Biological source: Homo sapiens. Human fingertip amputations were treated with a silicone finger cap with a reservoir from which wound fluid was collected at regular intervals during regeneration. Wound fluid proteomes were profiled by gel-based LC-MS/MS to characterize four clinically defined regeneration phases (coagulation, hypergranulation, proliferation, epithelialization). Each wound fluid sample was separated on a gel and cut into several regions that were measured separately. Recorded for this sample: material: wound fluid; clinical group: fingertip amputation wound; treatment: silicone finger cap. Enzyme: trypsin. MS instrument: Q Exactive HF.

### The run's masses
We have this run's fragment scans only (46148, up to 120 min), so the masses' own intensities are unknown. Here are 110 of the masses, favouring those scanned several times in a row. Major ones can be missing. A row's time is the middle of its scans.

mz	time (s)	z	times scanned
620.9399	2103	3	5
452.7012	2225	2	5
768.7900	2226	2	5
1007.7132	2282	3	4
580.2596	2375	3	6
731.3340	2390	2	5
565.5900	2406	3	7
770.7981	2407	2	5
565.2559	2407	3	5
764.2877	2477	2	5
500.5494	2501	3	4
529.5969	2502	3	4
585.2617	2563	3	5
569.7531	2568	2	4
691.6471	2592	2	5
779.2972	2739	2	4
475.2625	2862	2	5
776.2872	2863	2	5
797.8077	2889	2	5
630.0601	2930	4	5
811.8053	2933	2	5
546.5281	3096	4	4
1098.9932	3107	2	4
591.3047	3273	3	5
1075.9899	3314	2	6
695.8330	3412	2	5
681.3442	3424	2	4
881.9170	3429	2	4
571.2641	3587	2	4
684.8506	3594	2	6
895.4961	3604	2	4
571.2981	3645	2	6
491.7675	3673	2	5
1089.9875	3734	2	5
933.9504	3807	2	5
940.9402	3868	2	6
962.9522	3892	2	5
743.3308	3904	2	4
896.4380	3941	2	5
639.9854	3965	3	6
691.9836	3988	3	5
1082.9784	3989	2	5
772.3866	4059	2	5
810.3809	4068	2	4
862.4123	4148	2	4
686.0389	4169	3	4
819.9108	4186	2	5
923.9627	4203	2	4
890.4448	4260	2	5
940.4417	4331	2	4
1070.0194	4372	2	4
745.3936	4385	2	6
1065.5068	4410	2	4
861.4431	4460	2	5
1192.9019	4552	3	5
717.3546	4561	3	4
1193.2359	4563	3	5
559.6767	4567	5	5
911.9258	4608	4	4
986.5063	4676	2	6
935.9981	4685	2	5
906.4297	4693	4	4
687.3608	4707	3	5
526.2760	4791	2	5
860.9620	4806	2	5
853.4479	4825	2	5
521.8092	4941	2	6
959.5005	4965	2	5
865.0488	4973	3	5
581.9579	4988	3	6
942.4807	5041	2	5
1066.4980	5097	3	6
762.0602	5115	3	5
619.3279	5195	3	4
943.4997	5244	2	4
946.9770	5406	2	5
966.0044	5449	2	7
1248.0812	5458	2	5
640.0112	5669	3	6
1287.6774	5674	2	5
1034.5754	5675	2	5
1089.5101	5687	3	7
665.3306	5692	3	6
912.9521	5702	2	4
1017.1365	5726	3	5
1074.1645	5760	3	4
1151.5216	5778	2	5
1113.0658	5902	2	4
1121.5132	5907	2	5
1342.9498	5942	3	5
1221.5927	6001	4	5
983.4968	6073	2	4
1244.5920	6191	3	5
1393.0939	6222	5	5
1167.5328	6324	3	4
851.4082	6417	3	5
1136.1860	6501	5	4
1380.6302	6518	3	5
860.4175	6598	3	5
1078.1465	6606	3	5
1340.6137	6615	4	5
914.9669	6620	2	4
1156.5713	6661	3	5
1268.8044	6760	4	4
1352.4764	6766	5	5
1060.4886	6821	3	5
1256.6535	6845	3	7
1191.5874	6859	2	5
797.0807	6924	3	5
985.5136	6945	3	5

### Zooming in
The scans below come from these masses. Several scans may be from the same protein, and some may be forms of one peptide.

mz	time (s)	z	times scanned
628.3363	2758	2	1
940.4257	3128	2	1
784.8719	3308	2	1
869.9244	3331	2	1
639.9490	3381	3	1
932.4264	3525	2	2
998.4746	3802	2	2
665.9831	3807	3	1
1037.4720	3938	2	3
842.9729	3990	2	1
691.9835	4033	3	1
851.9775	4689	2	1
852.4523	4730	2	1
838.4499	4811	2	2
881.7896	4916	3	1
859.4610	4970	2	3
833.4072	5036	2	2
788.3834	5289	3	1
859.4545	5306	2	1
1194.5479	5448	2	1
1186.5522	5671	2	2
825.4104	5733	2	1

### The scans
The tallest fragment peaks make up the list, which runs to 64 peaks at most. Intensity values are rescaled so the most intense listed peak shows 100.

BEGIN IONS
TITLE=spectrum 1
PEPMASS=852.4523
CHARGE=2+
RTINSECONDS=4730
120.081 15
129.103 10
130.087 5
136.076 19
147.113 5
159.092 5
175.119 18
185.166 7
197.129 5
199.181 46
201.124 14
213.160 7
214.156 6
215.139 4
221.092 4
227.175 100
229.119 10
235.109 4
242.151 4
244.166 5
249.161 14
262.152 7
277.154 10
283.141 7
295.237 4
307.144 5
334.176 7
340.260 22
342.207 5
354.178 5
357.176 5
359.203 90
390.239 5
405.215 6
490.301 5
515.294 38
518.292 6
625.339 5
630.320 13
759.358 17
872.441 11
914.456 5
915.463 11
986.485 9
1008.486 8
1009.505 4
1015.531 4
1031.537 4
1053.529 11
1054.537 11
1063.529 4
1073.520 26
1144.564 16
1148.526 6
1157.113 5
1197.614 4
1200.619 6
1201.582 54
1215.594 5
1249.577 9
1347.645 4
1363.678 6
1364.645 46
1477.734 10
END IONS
Marked peaks:
mz,ion
175.119,y1 +R
262.152,y2 +S
359.203,y3 +P
515.294,y5 +GV
630.320,y6 +D
759.358,y7 +E
872.441,y8 +L
986.485,y9 +N
1073.520,y10 +S
1144.564,y11 +A
1201.582,y12 +G
1364.645,y13 +Y
1477.734,y14 +I
227.175,b2 +LL
340.260,b3 +I
199.181,a2
197.129,internal VP
221.092,internal YG
249.161,internal IY-CO
277.154,internal IY
334.176,internal IYG
357.176,internal NLE
390.239,internal LIY
405.215,internal IYGA
136.076,Imm-Y
Proposed sequence: LLIYGASNLEDGVPSR
Confidence: 99%

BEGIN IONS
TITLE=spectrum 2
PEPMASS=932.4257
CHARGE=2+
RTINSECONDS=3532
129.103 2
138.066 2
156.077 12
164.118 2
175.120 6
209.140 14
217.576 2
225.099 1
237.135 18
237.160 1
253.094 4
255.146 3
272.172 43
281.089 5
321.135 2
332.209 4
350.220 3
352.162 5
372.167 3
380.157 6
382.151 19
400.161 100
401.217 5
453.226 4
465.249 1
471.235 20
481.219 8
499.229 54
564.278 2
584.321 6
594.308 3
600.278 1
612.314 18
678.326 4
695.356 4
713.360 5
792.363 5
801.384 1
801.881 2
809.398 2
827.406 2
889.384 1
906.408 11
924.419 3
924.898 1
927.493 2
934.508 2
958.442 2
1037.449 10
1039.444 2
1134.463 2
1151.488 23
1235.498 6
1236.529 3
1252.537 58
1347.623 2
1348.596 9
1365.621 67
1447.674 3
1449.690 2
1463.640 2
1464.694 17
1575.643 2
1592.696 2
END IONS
Marked peaks:
mz,ion
175.120,y1 +R
272.172,y2 +P
401.217,y3 +E
564.278,y4 +Y
678.326,y5 +N
792.363,y6 +N
906.408,y7 +N
1037.449,y8 +M
1151.488,y9 +N
1252.537,y10 +T
1365.621,y11 +I
1464.694,y12 +V
801.384,y13(2+) +H
400.161,b3 +FDH
499.229,b4 +V
612.314,b5 +I
713.360,b6 +T
827.406,b7 +N
958.442,b8 +M
1463.640,b12
1592.696,b13 +E
255.146,y2-NH3
889.384,y7-NH3
1134.463,y9-NH3
1347.623,y11-H2O
1348.596,y11-NH3
1447.674,y12-NH3
382.151,b3-H2O
481.219,b4-H2O
594.308,b5-H2O
695.356,b6-H2O
809.398,b7-H2O
1575.643,b13-NH3
372.167,a3
471.235,a4
584.321,a5
209.140,internal HV-CO
225.099,internal DH-CO
237.135,internal HV
253.094,internal DH
350.220,internal HVI
352.162,internal DHV
465.249,internal DHVI
801.881,y13(2+) isotope
Proposed sequence: FDHVITNMNNNYEPR
Confidence: 99%
From: Complement C1q subcomponent subunit B (C1QB, P02746)

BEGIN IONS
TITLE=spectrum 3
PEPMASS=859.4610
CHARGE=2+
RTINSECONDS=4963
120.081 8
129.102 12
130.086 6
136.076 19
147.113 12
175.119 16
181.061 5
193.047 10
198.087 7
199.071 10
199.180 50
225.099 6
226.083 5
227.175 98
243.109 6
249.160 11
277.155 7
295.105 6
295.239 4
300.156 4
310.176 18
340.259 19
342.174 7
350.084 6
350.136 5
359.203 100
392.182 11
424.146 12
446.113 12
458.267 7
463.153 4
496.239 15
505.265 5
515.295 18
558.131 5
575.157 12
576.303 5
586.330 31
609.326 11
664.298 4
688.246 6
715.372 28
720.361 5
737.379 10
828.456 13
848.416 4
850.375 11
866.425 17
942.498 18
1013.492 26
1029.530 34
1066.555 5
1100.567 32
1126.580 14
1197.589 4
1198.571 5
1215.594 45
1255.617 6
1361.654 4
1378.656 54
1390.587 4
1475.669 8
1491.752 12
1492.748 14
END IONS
Marked peaks:
mz,ion
175.119,y1 +R
359.203,y3 +PS
458.267,y4 +V
515.295,y5 +G
1215.594,y12
1378.656,y13 +Y
1491.752,y14 +I
227.175,b2 +LL
340.259,b3 +I
342.174,y3-NH3
1197.589,y12-H2O
1198.571,y12-NH3
199.180,a2
249.160,internal IY-CO
277.155,internal IY
136.076,Imm-Y
1492.748,y14 isotope
Proposed sequence: LLIYGASNLE(+14.02)DGVPSR
Confidence: 25%
Competing matches: LLIYGASNLED(+14.02)GVPSR [10%]; something unlisted [65%]

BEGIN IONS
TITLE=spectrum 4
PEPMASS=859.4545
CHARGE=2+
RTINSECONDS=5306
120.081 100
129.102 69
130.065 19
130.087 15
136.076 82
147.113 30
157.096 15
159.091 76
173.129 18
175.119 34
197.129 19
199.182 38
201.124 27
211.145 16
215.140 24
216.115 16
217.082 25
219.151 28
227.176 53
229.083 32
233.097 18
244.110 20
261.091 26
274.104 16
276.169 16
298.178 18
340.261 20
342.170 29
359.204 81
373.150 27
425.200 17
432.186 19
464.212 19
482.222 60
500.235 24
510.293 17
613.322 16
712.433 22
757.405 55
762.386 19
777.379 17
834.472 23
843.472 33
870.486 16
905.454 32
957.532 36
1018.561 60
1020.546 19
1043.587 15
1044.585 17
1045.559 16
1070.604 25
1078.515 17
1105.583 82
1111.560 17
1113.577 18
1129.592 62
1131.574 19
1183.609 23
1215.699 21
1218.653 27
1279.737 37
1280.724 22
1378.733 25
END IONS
Marked peaks:
mz,ion
147.113,y1 +K
510.293,y4 +YLS
834.472,y7 +PNL
1018.561,y9 +PS
1105.583,y10 +S
229.083,b2 +(+42.01)-AD
342.170,b3 +L
500.235,b5 +TG
613.322,b6 +I
129.102,y1-H2O
130.087,y1-NH3
425.200,b4-H2O
482.222,b5-H2O
1078.515,b11-NH3
298.178,internal ISP
136.076,Imm-Y
Proposed sequence: (+42.01)-ADLTGISPSPNLYLSK
Confidence: 85%
Competing matches: something unlisted [15%]
From: Serpin B12 (SERPINB12, Q96P63)

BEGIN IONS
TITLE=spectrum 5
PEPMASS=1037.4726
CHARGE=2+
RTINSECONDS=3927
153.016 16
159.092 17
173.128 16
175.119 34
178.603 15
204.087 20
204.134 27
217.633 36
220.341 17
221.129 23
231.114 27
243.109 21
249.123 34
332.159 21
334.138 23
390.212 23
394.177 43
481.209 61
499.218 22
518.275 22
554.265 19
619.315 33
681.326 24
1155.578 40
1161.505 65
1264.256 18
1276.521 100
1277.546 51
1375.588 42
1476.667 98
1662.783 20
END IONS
Marked peaks:
mz,ion
204.134,y2 +GK
390.212,y3 +W
518.275,y5 +GA
619.315,y6 +T
1161.505,y11
1276.521,y12 +D
1375.588,y13 +V
1476.667,y14 +T
1662.783,y16 +SV
249.123,b2 +FT
499.218,b4 +YS
231.114,b2-H2O
394.177,b3-H2O
481.209,b4-H2O
681.326,b6-H2O
221.129,a2
159.092,Imm-W
Proposed sequence: FTYSVTVDGC(+57.02)TSHTGAWGK
Confidence: 99%
From: Collagen alpha-1(I) chain (COL1A1, P02452)

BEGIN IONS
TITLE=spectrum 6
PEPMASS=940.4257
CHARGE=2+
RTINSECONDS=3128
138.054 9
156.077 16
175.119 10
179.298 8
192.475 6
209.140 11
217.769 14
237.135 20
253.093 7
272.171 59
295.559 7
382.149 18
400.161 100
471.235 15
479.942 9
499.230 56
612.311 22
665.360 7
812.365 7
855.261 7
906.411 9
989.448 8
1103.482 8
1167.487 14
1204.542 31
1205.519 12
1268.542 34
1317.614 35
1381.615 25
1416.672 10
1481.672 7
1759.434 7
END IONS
Against scan 2, the neutral mass is about 16.00 Da heavier. Shared peaks include scan 2's b3, b4, b5, y1, y2 and y7. Moved by the same mass: that scan's y9 to 1167.487, y10 to 1268.542, y11 to 1381.615.
Marked peaks:
mz,ion
175.119,y1 +R
272.171,y2 +P
906.411,y7
1167.487,y9 +NM(+15.99)
1268.542,y10 +T
1381.615,y11 +I
400.161,b3 +FDH
499.230,b4 +V
612.311,b5 +I
989.448,y8-CH4SO
1103.482,y9-CH4SO
1317.614,y11-CH4SO
382.149,b3-H2O
471.235,a4
209.140,internal HV-CO
237.135,internal HV
253.093,internal DH
Proposed sequence: FDHVITNM(+15.99)NNNYEPR
Confidence: 99%
From: Complement C1q subcomponent subunit B (C1QB, P02746)

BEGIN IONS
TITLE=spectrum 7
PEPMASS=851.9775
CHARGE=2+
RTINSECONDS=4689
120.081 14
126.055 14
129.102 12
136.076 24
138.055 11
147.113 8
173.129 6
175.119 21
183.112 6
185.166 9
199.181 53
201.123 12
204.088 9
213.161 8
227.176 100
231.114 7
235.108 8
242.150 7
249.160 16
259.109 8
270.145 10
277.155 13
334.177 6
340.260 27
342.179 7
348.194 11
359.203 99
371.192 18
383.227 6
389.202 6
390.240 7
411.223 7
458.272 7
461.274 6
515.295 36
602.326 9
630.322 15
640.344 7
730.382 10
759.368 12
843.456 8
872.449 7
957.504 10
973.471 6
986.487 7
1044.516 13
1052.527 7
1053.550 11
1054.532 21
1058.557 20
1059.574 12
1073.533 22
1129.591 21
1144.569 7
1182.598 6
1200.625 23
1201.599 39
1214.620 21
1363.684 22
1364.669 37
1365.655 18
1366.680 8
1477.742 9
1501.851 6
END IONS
Marked peaks:
mz,ion
175.119,y1 +R
359.203,y3 +PS
458.272,y4 +V
515.295,y5 +G
630.322,y6 +D
759.368,y7 +E
872.449,y8 +L
1200.625,y12
1363.684,y13 +Y
227.176,b2 +LL
340.260,b3 +I
342.179,y3-NH3
730.382,y14-NH3(2+)
199.181,a2
843.456,prec-NH3(2+)
173.129,internal SI-CO
183.112,internal SI-H2O
201.123,internal SI
249.160,internal IY-CO
277.155,internal IY
334.177,internal IYG
390.240,internal LIY
136.076,Imm-Y
Proposed sequence: LLIYGASILEDGVPSR
Confidence: 90%

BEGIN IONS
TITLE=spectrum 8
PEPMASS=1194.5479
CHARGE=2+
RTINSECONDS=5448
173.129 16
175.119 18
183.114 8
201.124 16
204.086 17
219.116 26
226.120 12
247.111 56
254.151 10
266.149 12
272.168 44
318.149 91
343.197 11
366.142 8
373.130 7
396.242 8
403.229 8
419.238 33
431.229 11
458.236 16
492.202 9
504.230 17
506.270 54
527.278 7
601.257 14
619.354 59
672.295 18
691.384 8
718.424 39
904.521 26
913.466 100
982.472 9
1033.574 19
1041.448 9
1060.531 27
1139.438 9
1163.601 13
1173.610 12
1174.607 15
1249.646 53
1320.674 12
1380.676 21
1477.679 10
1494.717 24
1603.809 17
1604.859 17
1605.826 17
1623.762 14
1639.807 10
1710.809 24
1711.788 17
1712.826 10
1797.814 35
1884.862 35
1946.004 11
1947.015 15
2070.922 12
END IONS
Marked peaks:
mz,ion
175.119,y1 +R
272.168,y2 +P
419.238,y3 +F
506.270,y4 +S
619.354,y5 +L
718.424,y6 +V
904.521,y8 +SV
1033.574,y9 +E
1249.646,y11 +SE
1380.676,y12 +M
1494.717,y13 +N
1623.762,y14 +E
1710.809,y15 +S
1797.814,y16 +S
1884.862,y17 +S
2070.922,y18 +W
247.111,b2 +M(+15.99)V
318.149,b3 +A
504.230,b4 +W
1139.438,b10
1477.679,y13-NH3
183.114,b2-CH4SO
254.151,b3-CH4SO
219.116,a2
173.129,internal LS-CO
201.124,internal LS
Proposed sequence: M(+15.99)VAWSSSENMSEESVVLSFPR
Confidence: 99%
From: Serpin B12 (SERPINB12, Q96P63)

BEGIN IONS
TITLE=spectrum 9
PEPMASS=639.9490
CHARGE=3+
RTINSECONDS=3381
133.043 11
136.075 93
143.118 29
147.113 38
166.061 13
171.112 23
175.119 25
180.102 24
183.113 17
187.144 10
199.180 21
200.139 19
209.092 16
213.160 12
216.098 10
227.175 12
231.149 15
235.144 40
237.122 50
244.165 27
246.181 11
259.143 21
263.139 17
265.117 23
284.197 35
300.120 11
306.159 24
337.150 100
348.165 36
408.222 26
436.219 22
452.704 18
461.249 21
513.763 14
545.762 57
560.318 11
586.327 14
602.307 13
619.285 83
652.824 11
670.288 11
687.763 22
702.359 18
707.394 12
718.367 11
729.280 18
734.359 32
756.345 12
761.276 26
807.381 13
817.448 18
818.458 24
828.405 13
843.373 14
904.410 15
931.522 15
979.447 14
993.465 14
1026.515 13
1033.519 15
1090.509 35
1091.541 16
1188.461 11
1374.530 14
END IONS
Marked peaks:
mz,ion
175.119,y1 +R
306.159,y2 +M
619.285,y5 +PSE
756.345,y6 +H
843.373,y7 +S
1188.461,y10 +DDD
1374.530,y12 +GE
687.763,y12(2+)
761.276,y13(2+) +M(+15.99)
171.112,b2 +GI
284.197,b3 +I
729.280,y13-CH4SO(2+)
143.118,a2
Proposed sequence: GIIIM(+15.99)GEDDDSHPSEMR
Confidence: 99%
From: PITH domain-containing protein 1 (PITHD1, Q9GZP4)

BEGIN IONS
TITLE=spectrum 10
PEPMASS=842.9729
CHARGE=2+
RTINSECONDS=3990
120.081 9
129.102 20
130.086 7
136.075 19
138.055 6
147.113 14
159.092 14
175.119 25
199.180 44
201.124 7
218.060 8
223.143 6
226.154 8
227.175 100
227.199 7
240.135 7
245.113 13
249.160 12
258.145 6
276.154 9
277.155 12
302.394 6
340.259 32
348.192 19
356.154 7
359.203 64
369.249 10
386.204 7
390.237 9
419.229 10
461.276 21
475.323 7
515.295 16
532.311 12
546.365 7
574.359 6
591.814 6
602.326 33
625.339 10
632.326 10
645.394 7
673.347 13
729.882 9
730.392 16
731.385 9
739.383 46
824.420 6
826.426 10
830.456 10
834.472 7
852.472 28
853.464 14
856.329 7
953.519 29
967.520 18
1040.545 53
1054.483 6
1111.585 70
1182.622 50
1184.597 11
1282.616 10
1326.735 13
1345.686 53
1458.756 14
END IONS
Marked peaks:
mz,ion
175.119,y1 +R
359.203,y3 +PS
515.295,y5 +GV
967.520,y9
1182.622,y12 +GAS
591.814,y12(2+)
1345.686,y13 +Y
673.347,y13(2+)
1458.756,y14 +I
729.882,y14(2+)
227.175,b2 +LL
340.259,b3 +I
1326.735,b13
199.180,a2
201.124,internal SI
249.160,internal IY-CO
277.155,internal IY
390.237,internal LIY
136.075,Imm-Y
Proposed sequence: LLIYGASILED(-18.01)GVPSR
Confidence: 25%
Competing matches: LLIYGASILE(-18.01)DGVPSR [10%]; something unlisted [65%]

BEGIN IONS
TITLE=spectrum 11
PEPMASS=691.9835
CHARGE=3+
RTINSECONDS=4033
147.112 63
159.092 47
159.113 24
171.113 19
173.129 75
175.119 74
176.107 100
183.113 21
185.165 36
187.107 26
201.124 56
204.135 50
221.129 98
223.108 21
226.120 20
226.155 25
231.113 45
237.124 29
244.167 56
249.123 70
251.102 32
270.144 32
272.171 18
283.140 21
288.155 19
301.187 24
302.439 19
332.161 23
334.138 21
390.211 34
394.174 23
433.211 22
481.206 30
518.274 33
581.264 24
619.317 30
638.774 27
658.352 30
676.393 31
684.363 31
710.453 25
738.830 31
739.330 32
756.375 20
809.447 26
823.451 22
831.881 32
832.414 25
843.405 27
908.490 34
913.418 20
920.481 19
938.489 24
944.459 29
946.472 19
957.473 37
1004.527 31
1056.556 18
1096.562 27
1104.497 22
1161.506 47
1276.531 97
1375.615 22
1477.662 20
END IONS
The same neutral mass as scan 5, at another charge, but 2 min later. Shared peaks include that scan's b2, y2, y3, y5, y6, y11, y12 and y13.
Marked peaks:
mz,ion
147.112,y1 +K
204.135,y2 +G
390.211,y3 +W
518.274,y5 +GA
619.317,y6 +T
756.375,y7 +H
843.405,y8 +S
944.459,y9 +T
1104.497,y10 +C(+57.02)
1161.506,y11 +G
581.264,y11(2+)
1276.531,y12 +D
638.774,y12(2+)
1375.615,y13 +V
738.830,y14(2+) +T
831.881,y16(2+) +SV
249.123,b2 +FT
913.418,b8
187.107,y2-NH3
231.113,b2-H2O
394.174,b3-H2O
481.206,b4-H2O
221.129,a2
173.129,internal VT-CO
183.113,internal VT-H2O
201.124,internal VT
223.108,internal YS-CO
251.102,internal YS
270.144,internal SVT-H2O
288.155,internal SVT
159.092,Imm-W
739.330,y14(2+) isotope
Proposed sequence: FTYSVTVDGC(+57.02)TSHTGAWGK
Confidence: 99%
From: Collagen alpha-1(I) chain (COL1A1, P02452)

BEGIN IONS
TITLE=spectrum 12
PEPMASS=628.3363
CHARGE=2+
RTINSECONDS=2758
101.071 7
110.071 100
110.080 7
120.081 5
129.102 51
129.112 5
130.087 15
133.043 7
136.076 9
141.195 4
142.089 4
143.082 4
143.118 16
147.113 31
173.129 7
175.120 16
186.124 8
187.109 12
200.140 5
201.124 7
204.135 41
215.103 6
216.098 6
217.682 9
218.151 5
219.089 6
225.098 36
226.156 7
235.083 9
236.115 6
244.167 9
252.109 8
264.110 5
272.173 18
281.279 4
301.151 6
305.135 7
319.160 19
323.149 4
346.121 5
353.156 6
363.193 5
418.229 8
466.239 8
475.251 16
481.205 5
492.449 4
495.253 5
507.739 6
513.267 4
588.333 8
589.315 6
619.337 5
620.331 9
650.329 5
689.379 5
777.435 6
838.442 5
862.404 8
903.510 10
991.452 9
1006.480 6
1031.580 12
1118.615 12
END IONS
Marked peaks:
mz,ion
147.113,y1 +K
204.135,y2 +G
319.160,y3 +D
418.229,y4 +V
475.251,y5 +G
588.333,y6 +L
689.379,y7 +T
903.510,y9 +LT
1031.580,y10 +Q
1118.615,y11 +S
225.098,b2 +HS
353.156,b3 +Q
466.239,b4 +L
838.442,b8
129.102,y1-H2O
130.087,y1-NH3
186.124,y2-H2O
187.109,y2-NH3
301.151,y3-H2O
650.329,b6-H2O
619.337,prec-H2O(2+)
215.103,internal VD
216.098,internal SQ
101.071,Imm-Q
110.071,Imm-H
Proposed sequence: HSQLTTLGVDGK
Confidence: 99%
From: Apolipoprotein M (APOM, O95445)

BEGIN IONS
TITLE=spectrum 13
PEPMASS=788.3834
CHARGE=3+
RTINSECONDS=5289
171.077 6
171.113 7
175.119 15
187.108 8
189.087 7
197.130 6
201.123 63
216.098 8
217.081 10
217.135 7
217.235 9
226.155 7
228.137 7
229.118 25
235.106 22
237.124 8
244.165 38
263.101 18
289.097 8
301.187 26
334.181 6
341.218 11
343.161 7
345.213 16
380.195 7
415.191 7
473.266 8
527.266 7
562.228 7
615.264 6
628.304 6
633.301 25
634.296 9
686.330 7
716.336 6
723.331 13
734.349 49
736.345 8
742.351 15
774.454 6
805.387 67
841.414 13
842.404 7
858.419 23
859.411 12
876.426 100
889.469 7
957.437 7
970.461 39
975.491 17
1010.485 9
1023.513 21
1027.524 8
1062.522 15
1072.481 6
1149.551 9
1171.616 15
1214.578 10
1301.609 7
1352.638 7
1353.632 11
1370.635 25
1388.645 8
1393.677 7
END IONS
Marked peaks:
mz,ion
244.165,y2 +PK
345.213,y3 +T
473.266,y4 +Q
633.301,y5 +C(+57.02)
734.349,y6 +T
805.387,y7 +A
876.426,y8 +A
975.491,y9 +V
1062.522,y10 +S
1149.551,y11 +S
1393.677,y13 +PF
229.118,b2 +DL
343.161,b3 +N
841.414,b7
970.461,b8 +E
1214.578,b10 +PF
1301.609,b11 +S
1388.645,b12 +S
226.155,y2-H2O
228.137,y4-H2O(2+)
716.336,y6-H2O
858.419,y8-H2O
1370.635,b12-H2O
201.123,a2
171.113,internal VA
187.108,internal SV
216.098,internal NT
235.106,internal FS
289.097,internal C(+57.02)Q
380.195,internal LHE
Proposed sequence: DLNTFLHEPFSSVAATC(+57.02)QTPK
Confidence: 99%
From: Ribonuclease 7 (RNASE7, Q9H1E1)

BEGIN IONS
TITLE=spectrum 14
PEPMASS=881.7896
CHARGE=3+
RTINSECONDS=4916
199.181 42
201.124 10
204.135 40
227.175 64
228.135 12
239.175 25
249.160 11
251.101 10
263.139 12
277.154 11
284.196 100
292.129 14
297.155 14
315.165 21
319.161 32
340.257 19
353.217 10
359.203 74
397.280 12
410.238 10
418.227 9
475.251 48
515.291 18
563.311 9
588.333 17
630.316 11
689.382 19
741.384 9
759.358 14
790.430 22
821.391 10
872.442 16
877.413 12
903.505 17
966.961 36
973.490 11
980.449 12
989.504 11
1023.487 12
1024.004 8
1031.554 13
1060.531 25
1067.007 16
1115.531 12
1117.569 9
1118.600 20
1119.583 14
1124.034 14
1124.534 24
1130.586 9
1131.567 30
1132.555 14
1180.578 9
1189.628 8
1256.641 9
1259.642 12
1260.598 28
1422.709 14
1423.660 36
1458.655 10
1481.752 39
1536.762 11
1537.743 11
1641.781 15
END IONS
Against scan 12, this peptide measures about 1387.69 Da heavier. The peaks in common include that scan's y2, y3, y4, y5, y6, y7, y9 and y11.
Marked peaks:
mz,ion
204.135,y2 +GK
319.161,y3 +D
418.227,y4 +V
475.251,y5 +G
588.333,y6 +L
689.382,y7 +T
790.430,y8 +T
903.505,y9 +L
1031.554,y10 +Q
1118.600,y11 +S
1481.752,y14 +PEH
741.384,y14(2+)
1641.781,y15 +C(+57.02)
821.391,y15(2+)
966.961,y17(2+) +YQ
1023.487,y18(2+) +I
1067.007,y19(2+) +S
1124.034,y20(2+) +N
1180.578,y21(2+) +L
284.196,b3 +GII
397.280,b4 +L
1259.642,b11
1115.531,y20-NH3(2+)
199.181,internal II-CO
201.124,internal SI
227.175,internal II
228.135,internal LN
249.160,internal IY-CO
277.154,internal IY
292.129,internal YQ
297.155,internal LNS-H2O
315.165,internal LNS
340.257,internal IIL
1124.534,y20(2+) isotope
Proposed sequence: GIILNSIYQC(+57.02)PEHSQLTTLGVDGK
Confidence: 99%
From: Apolipoprotein M (APOM, O95445)

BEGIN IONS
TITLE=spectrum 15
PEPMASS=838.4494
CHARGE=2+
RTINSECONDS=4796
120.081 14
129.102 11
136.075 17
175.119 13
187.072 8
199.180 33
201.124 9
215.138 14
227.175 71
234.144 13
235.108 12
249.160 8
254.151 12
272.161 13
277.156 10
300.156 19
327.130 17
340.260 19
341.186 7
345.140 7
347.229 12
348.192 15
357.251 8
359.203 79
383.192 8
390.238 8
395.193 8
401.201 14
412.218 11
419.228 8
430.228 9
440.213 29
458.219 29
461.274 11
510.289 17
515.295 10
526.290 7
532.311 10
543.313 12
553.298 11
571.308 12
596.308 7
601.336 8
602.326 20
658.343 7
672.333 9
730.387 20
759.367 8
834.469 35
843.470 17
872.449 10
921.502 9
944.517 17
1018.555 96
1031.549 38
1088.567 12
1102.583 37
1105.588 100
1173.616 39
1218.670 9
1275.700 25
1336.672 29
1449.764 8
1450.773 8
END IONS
Relative to scan 4, the neutral mass is about 42.01 Da lighter. The peaks in common include scan 4's y4, y7, y9 and y10. Shifted by that mass: scan 4's b2 to 187.072, b3 to 300.156, b5 to 458.219, b6 to 571.308.
Marked peaks:
mz,ion
234.144,y2 +SK
347.229,y3 +L
510.289,y4 +Y
834.469,y7 +PNL
921.502,y8 +S
1018.555,y9 +P
1105.588,y10 +S
553.298,y10(2+)
1218.670,y11 +I
1275.700,y12 +G
187.072,b2 +AD
300.156,b3 +L
401.201,b4 +T
458.219,b5 +G
571.308,b6 +I
658.343,b7 +S
129.102,y1-H2O
1088.567,y10-NH3
383.192,b4-H2O
440.213,b5-H2O
272.161,a3
430.228,a5
543.313,a6
201.124,internal IS
215.138,internal LT
249.160,internal LY-CO
277.156,internal LY
390.238,internal LYL
412.218,internal SPNL
601.336,internal PNLYL
672.333,internal PSPNLY
136.075,Imm-Y
Proposed sequence: ADLTGISPSPNLYLSK
Confidence: 99%
From: Serpin B12 (SERPINB12, Q96P63)
Probably co-isolated: LLIYAASTLQSGVPSR (2+), giving y1 175.119, b2 227.175, b3 340.260, y3 359.203, y5 515.295, y6 602.326, y7 730.387, y8 843.470, y9 944.517, y10 1031.549, y11 1102.583, y12 1173.616, y14 1449.764

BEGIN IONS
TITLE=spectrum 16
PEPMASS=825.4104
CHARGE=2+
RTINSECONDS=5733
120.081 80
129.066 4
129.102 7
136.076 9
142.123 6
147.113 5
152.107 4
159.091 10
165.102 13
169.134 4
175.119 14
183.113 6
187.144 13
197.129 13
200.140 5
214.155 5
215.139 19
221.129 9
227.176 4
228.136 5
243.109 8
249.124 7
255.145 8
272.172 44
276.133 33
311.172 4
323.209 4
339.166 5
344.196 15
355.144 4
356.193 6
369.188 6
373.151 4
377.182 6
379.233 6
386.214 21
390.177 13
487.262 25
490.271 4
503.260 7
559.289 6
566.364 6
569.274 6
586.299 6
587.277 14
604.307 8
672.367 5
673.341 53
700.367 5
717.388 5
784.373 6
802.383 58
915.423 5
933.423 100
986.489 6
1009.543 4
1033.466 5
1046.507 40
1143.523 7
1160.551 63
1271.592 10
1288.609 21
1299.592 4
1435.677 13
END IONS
Marked peaks:
mz,ion
175.119,y1 +R
272.172,y2 +P
386.214,y3 +N
487.262,y4 +T
673.341,y5 +W
802.383,y6 +E
933.423,y7 +M
1046.507,y8 +L
1160.551,y9 +N
1288.609,y10 +Q
1435.677,y11 +F
215.139,b2 +LT
604.307,b5 +FQN
717.388,b6 +L
255.145,y2-NH3
369.188,y3-NH3
784.373,y6-H2O
1143.523,y9-NH3
1271.592,y10-NH3
197.129,b2-H2O
344.196,b3-H2O
586.299,b5-H2O
587.277,b5-NH3
700.367,b6-NH3
187.144,a2
200.140,internal NL-CO
221.129,internal TF-CO
228.136,internal NL
243.109,internal QN
249.124,internal TF
276.133,internal FQ
356.193,internal QNL
377.182,internal TFQ
390.177,internal FQN
503.260,internal FQNL
120.081,Imm-F
159.091,Imm-W
Proposed sequence: LTFQNLMEWTNPR
Confidence: 99%
From: Serpin B7 (SERPINB7, O75635)

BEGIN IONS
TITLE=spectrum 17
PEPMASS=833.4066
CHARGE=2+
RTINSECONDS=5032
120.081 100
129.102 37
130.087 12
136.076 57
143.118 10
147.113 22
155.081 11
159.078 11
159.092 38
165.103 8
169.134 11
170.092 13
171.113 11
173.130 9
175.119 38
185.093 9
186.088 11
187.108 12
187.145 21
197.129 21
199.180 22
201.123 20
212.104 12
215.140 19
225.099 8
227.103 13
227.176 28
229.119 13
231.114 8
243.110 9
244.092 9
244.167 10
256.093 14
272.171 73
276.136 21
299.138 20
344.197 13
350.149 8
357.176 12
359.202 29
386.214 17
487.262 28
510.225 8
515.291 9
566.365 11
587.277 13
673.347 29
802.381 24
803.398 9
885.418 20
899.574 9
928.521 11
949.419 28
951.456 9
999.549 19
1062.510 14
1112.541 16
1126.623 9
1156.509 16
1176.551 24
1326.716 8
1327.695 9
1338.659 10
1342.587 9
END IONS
Against scan 16, this peptide measures about 15.99 Da heavier. Recurring here: scan 16's b2, y1, y2, y3, y4, y5 and y6. Shifted by that mass: scan 16's y7 to 949.419, y8 to 1062.510, y9 to 1176.551.
Marked peaks:
mz,ion
175.119,y1 +R
272.171,y2 +P
386.214,y3 +N
487.262,y4 +T
673.347,y5 +W
802.381,y6 +E
949.419,y7 +M(+15.99)
1062.510,y8 +L
1176.551,y9 +N
215.140,b2 +LT
885.418,y7-CH4SO
197.129,b2-H2O
344.197,b3-H2O
587.277,b5-NH3
187.145,a2
212.104,internal NP
243.110,internal QN
276.136,internal FQ
120.081,Imm-F
159.092,Imm-W
Proposed sequence: LTFQNLM(+15.99)EWTNPR
Confidence: 99%
From: Serpin B7 (SERPINB7, O75635)

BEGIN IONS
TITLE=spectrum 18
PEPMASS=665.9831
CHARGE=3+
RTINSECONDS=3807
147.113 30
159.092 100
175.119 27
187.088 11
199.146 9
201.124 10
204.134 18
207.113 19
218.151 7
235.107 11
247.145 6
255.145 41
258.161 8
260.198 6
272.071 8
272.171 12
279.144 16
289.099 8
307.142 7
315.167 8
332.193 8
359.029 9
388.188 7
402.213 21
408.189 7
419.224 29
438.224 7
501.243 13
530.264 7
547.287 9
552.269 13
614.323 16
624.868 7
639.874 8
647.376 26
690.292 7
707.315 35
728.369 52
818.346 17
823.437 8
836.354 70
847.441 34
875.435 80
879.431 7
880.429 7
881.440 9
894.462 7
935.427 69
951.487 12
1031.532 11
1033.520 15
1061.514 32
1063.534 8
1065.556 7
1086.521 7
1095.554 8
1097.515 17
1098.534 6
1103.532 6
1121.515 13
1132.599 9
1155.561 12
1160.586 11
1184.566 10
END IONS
Marked peaks:
mz,ion
147.113,y1 +K
204.134,y2 +G
332.193,y3 +Q
419.224,y4 +S
547.287,y5 +Q
707.315,y6 +C(+57.02)
836.354,y7 +E
935.427,y8 +V
1121.515,y9 +W
501.243,b4
614.323,b5 +I
728.369,b6 +N
875.435,b7 +F
438.224,b7(2+)
1061.514,b8 +W
1160.586,b9 +V
315.167,y3-NH3
530.264,y5-NH3
690.292,y6-NH3
818.346,y7-H2O
847.441,a7
1033.520,a8
289.099,internal C(+57.02)Q
159.092,Imm-W
Proposed sequence: SRQEINFWVEC(+57.02)QSQGK
Confidence: 99%
From: Serpin B12 (SERPINB12, Q96P63)

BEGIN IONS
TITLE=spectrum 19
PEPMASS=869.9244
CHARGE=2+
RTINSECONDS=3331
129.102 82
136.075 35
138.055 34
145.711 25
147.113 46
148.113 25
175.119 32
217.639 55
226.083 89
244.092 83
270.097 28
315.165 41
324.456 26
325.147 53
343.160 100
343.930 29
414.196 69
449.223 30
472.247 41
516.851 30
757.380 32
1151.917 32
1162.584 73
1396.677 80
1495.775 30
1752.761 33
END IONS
Marked peaks:
mz,ion
147.113,y1 +K
1162.584,y10
1396.677,y12 +AY
244.092,b2 +(+42.01)-NS
343.160,b3 +V
414.196,b4 +A
129.102,y1-H2O
226.083,b2-H2O
325.147,b3-H2O
315.165,a3
136.075,Imm-Y
Proposed sequence: (+42.01)-NSVAYMDQQTGNLKK
Confidence: 40%
Competing matches: something unlisted [60%]
From: Collagen alpha-1(I) chain (COL1A1, P02452), if the peptide is right

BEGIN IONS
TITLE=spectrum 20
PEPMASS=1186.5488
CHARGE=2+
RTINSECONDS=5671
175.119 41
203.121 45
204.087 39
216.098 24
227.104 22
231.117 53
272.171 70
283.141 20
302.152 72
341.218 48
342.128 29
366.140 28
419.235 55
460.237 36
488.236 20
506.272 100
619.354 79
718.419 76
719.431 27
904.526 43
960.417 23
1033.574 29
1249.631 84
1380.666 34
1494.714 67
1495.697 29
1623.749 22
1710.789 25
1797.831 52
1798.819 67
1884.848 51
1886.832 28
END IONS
Against scan 8, this peptide measures about 16.00 Da lighter. Shared peaks include scan 8's y9, y11, y12, y13, y14, y15, y16 and y17. Shifted by that mass: that scan's b2 to 231.117, b3 to 302.152, b4 to 488.236.
Marked peaks:
mz,ion
175.119,y1 +R
272.171,y2 +P
419.235,y3 +F
506.272,y4 +S
619.354,y5 +L
718.419,y6 +V
904.526,y8 +SV
1033.574,y9 +E
1249.631,y11 +SE
1380.666,y12 +M
1494.714,y13 +N
1623.749,y14 +E
1710.789,y15 +S
1797.831,y16 +S
1884.848,y17 +S
231.117,b2 +MV
302.152,b3 +A
488.236,b4 +W
203.121,a2
460.237,a4
1798.819,y16 isotope
Proposed sequence: MVAWSSSENMSEESVVLSFPR
Confidence: 99%
From: Serpin B12 (SERPINB12, Q96P63)

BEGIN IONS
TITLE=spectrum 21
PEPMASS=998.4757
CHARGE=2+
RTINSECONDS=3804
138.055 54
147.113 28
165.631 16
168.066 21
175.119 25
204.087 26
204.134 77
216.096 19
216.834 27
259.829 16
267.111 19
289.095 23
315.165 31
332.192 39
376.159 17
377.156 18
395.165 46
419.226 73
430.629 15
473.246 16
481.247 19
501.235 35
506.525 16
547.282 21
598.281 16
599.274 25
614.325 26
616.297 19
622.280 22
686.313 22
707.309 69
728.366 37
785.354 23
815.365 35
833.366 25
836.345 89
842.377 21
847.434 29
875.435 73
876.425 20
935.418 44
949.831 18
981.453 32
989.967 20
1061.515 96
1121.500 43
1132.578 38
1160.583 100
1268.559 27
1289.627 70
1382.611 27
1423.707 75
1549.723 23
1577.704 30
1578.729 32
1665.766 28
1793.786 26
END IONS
Same neutral mass as scan 18, at another charge and at about the same time. Shared peaks include that scan's y2, y3, y4, y5, y6, y7, y8 and y9.
Marked peaks:
mz,ion
147.113,y1 +K
204.134,y2 +G
332.192,y3 +Q
419.226,y4 +S
547.282,y5 +Q
707.309,y6 +C(+57.02)
836.345,y7 +E
935.418,y8 +V
1121.500,y9 +W
1268.559,y10 +F
1382.611,y11 +N
501.235,b4
614.325,b5 +I
728.366,b6 +N
875.435,b7 +F
1061.515,b8 +W
1160.583,b9 +V
1289.627,b10 +E
1577.704,b12 +C(+57.02)Q
315.165,y3-NH3
473.246,a4
847.434,a7
1549.723,a12
989.967,prec-NH3(2+)
216.096,internal QS
289.095,internal C(+57.02)Q
Proposed sequence: SRQEINFWVEC(+57.02)QSQGK
Confidence: 99%
From: Serpin B12 (SERPINB12, Q96P63)

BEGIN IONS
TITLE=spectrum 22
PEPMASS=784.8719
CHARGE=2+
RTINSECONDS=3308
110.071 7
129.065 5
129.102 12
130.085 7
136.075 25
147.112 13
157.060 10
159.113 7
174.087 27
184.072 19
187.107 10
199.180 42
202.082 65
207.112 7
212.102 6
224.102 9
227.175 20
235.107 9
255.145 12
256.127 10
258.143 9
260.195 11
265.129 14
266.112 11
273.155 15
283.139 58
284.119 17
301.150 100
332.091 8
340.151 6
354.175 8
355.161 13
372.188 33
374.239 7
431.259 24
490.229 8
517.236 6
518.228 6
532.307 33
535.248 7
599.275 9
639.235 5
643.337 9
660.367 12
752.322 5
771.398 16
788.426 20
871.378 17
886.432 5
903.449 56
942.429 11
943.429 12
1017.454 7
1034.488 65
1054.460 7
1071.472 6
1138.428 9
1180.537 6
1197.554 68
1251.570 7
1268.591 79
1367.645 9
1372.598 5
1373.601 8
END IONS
Marked peaks:
mz,ion
147.112,y1 +K
260.195,y2 +L
374.239,y3 +N
431.259,y4 +G
532.307,y5 +T
660.367,y6 +Q
788.426,y7 +Q
903.449,y8 +D
1034.488,y9 +M
1197.554,y10 +Y
599.275,y10(2+)
1268.591,y11 +A
1367.645,y12 +V
202.082,b2 +NS
301.150,b3 +V
372.188,b4 +A
535.248,b5 +Y
129.102,y1-H2O
130.085,y1-NH3
643.337,y6-NH3
771.398,y7-NH3
886.432,y8-NH3
1017.454,y9-NH3
1180.537,y10-NH3
1251.570,y11-NH3
184.072,b2-H2O
283.139,b3-H2O
284.119,b3-NH3
354.175,b4-H2O
355.161,b4-NH3
517.236,b5-H2O
518.228,b5-NH3
174.087,a2
273.155,a3
159.113,internal SV-CO
187.107,internal SV
207.112,internal AY-CO
235.107,internal AY
258.143,internal SVA
136.075,Imm-Y
Proposed sequence: NSVAYMDQQTGNLK
Confidence: 99%
From: Collagen alpha-1(I) chain (COL1A1, P02452)

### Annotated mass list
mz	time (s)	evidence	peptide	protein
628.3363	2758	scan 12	HSQLTTLGVDGK	APOM
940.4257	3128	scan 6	FDHVITNM(+15.99)NNNYEPR	C1QB
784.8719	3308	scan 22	NSVAYMDQQTGNLK	COL1A1
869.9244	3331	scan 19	(+42.01)-NSVAYMDQQTGNLKK (only a guess)	COL1A1, if the peptide is right
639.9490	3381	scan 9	GIIIM(+15.99)GEDDDSHPSEMR	PITHD1
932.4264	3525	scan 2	FDHVITNMNNNYEPR	C1QB
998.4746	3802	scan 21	SRQEINFWVEC(+57.02)QSQGK	SERPINB12
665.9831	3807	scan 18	SRQEINFWVEC(+57.02)QSQGK	SERPINB12
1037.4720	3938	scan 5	FTYSVTVDGC(+57.02)TSHTGAWGK	COL1A1
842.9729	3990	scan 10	LLIYGASILED(-18.01)GVPSR (only a guess)	-
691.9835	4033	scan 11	FTYSVTVDGC(+57.02)TSHTGAWGK	COL1A1
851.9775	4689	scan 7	LLIYGASILEDGVPSR	-
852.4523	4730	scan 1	LLIYGASNLEDGVPSR	-
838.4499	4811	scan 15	ADLTGISPSPNLYLSK	SERPINB12
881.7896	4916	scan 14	GIILNSIYQC(+57.02)PEHSQLTTLGVDGK	APOM
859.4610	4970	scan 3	LLIYGASNLE(+14.02)DGVPSR (only a guess)	-
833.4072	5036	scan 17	LTFQNLM(+15.99)EWTNPR	SERPINB7
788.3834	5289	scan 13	DLNTFLHEPFSSVAATC(+57.02)QTPK	RNASE7
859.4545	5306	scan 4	(+42.01)-ADLTGISPSPNLYLSK	SERPINB12
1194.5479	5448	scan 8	M(+15.99)VAWSSSENMSEESVVLSFPR	SERPINB12
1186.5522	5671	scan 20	MVAWSSSENMSEESVVLSFPR	SERPINB12
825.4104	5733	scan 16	LTFQNLMEWTNPR	SERPINB7

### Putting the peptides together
- Scans 4, 8, 15, 18, 20 and 21: 3 peptides of Serpin B12 (SERPINB12, Q96P63). These scans cover residues 154-169, 281-301 and 328-343 of its 405 residues.
- Scans 5, 11 and 22: 2 peptides of Collagen alpha-1(I) chain (COL1A1, P02452). These scans cover residues 1372-1385 and 1406-1424 of its 1464 residues. Scan 19 may belong here too.
- Scans 12 and 14: 2 peptides of Apolipoprotein M (APOM, O95445). These scans cover residues 14-37 of its 188 residues.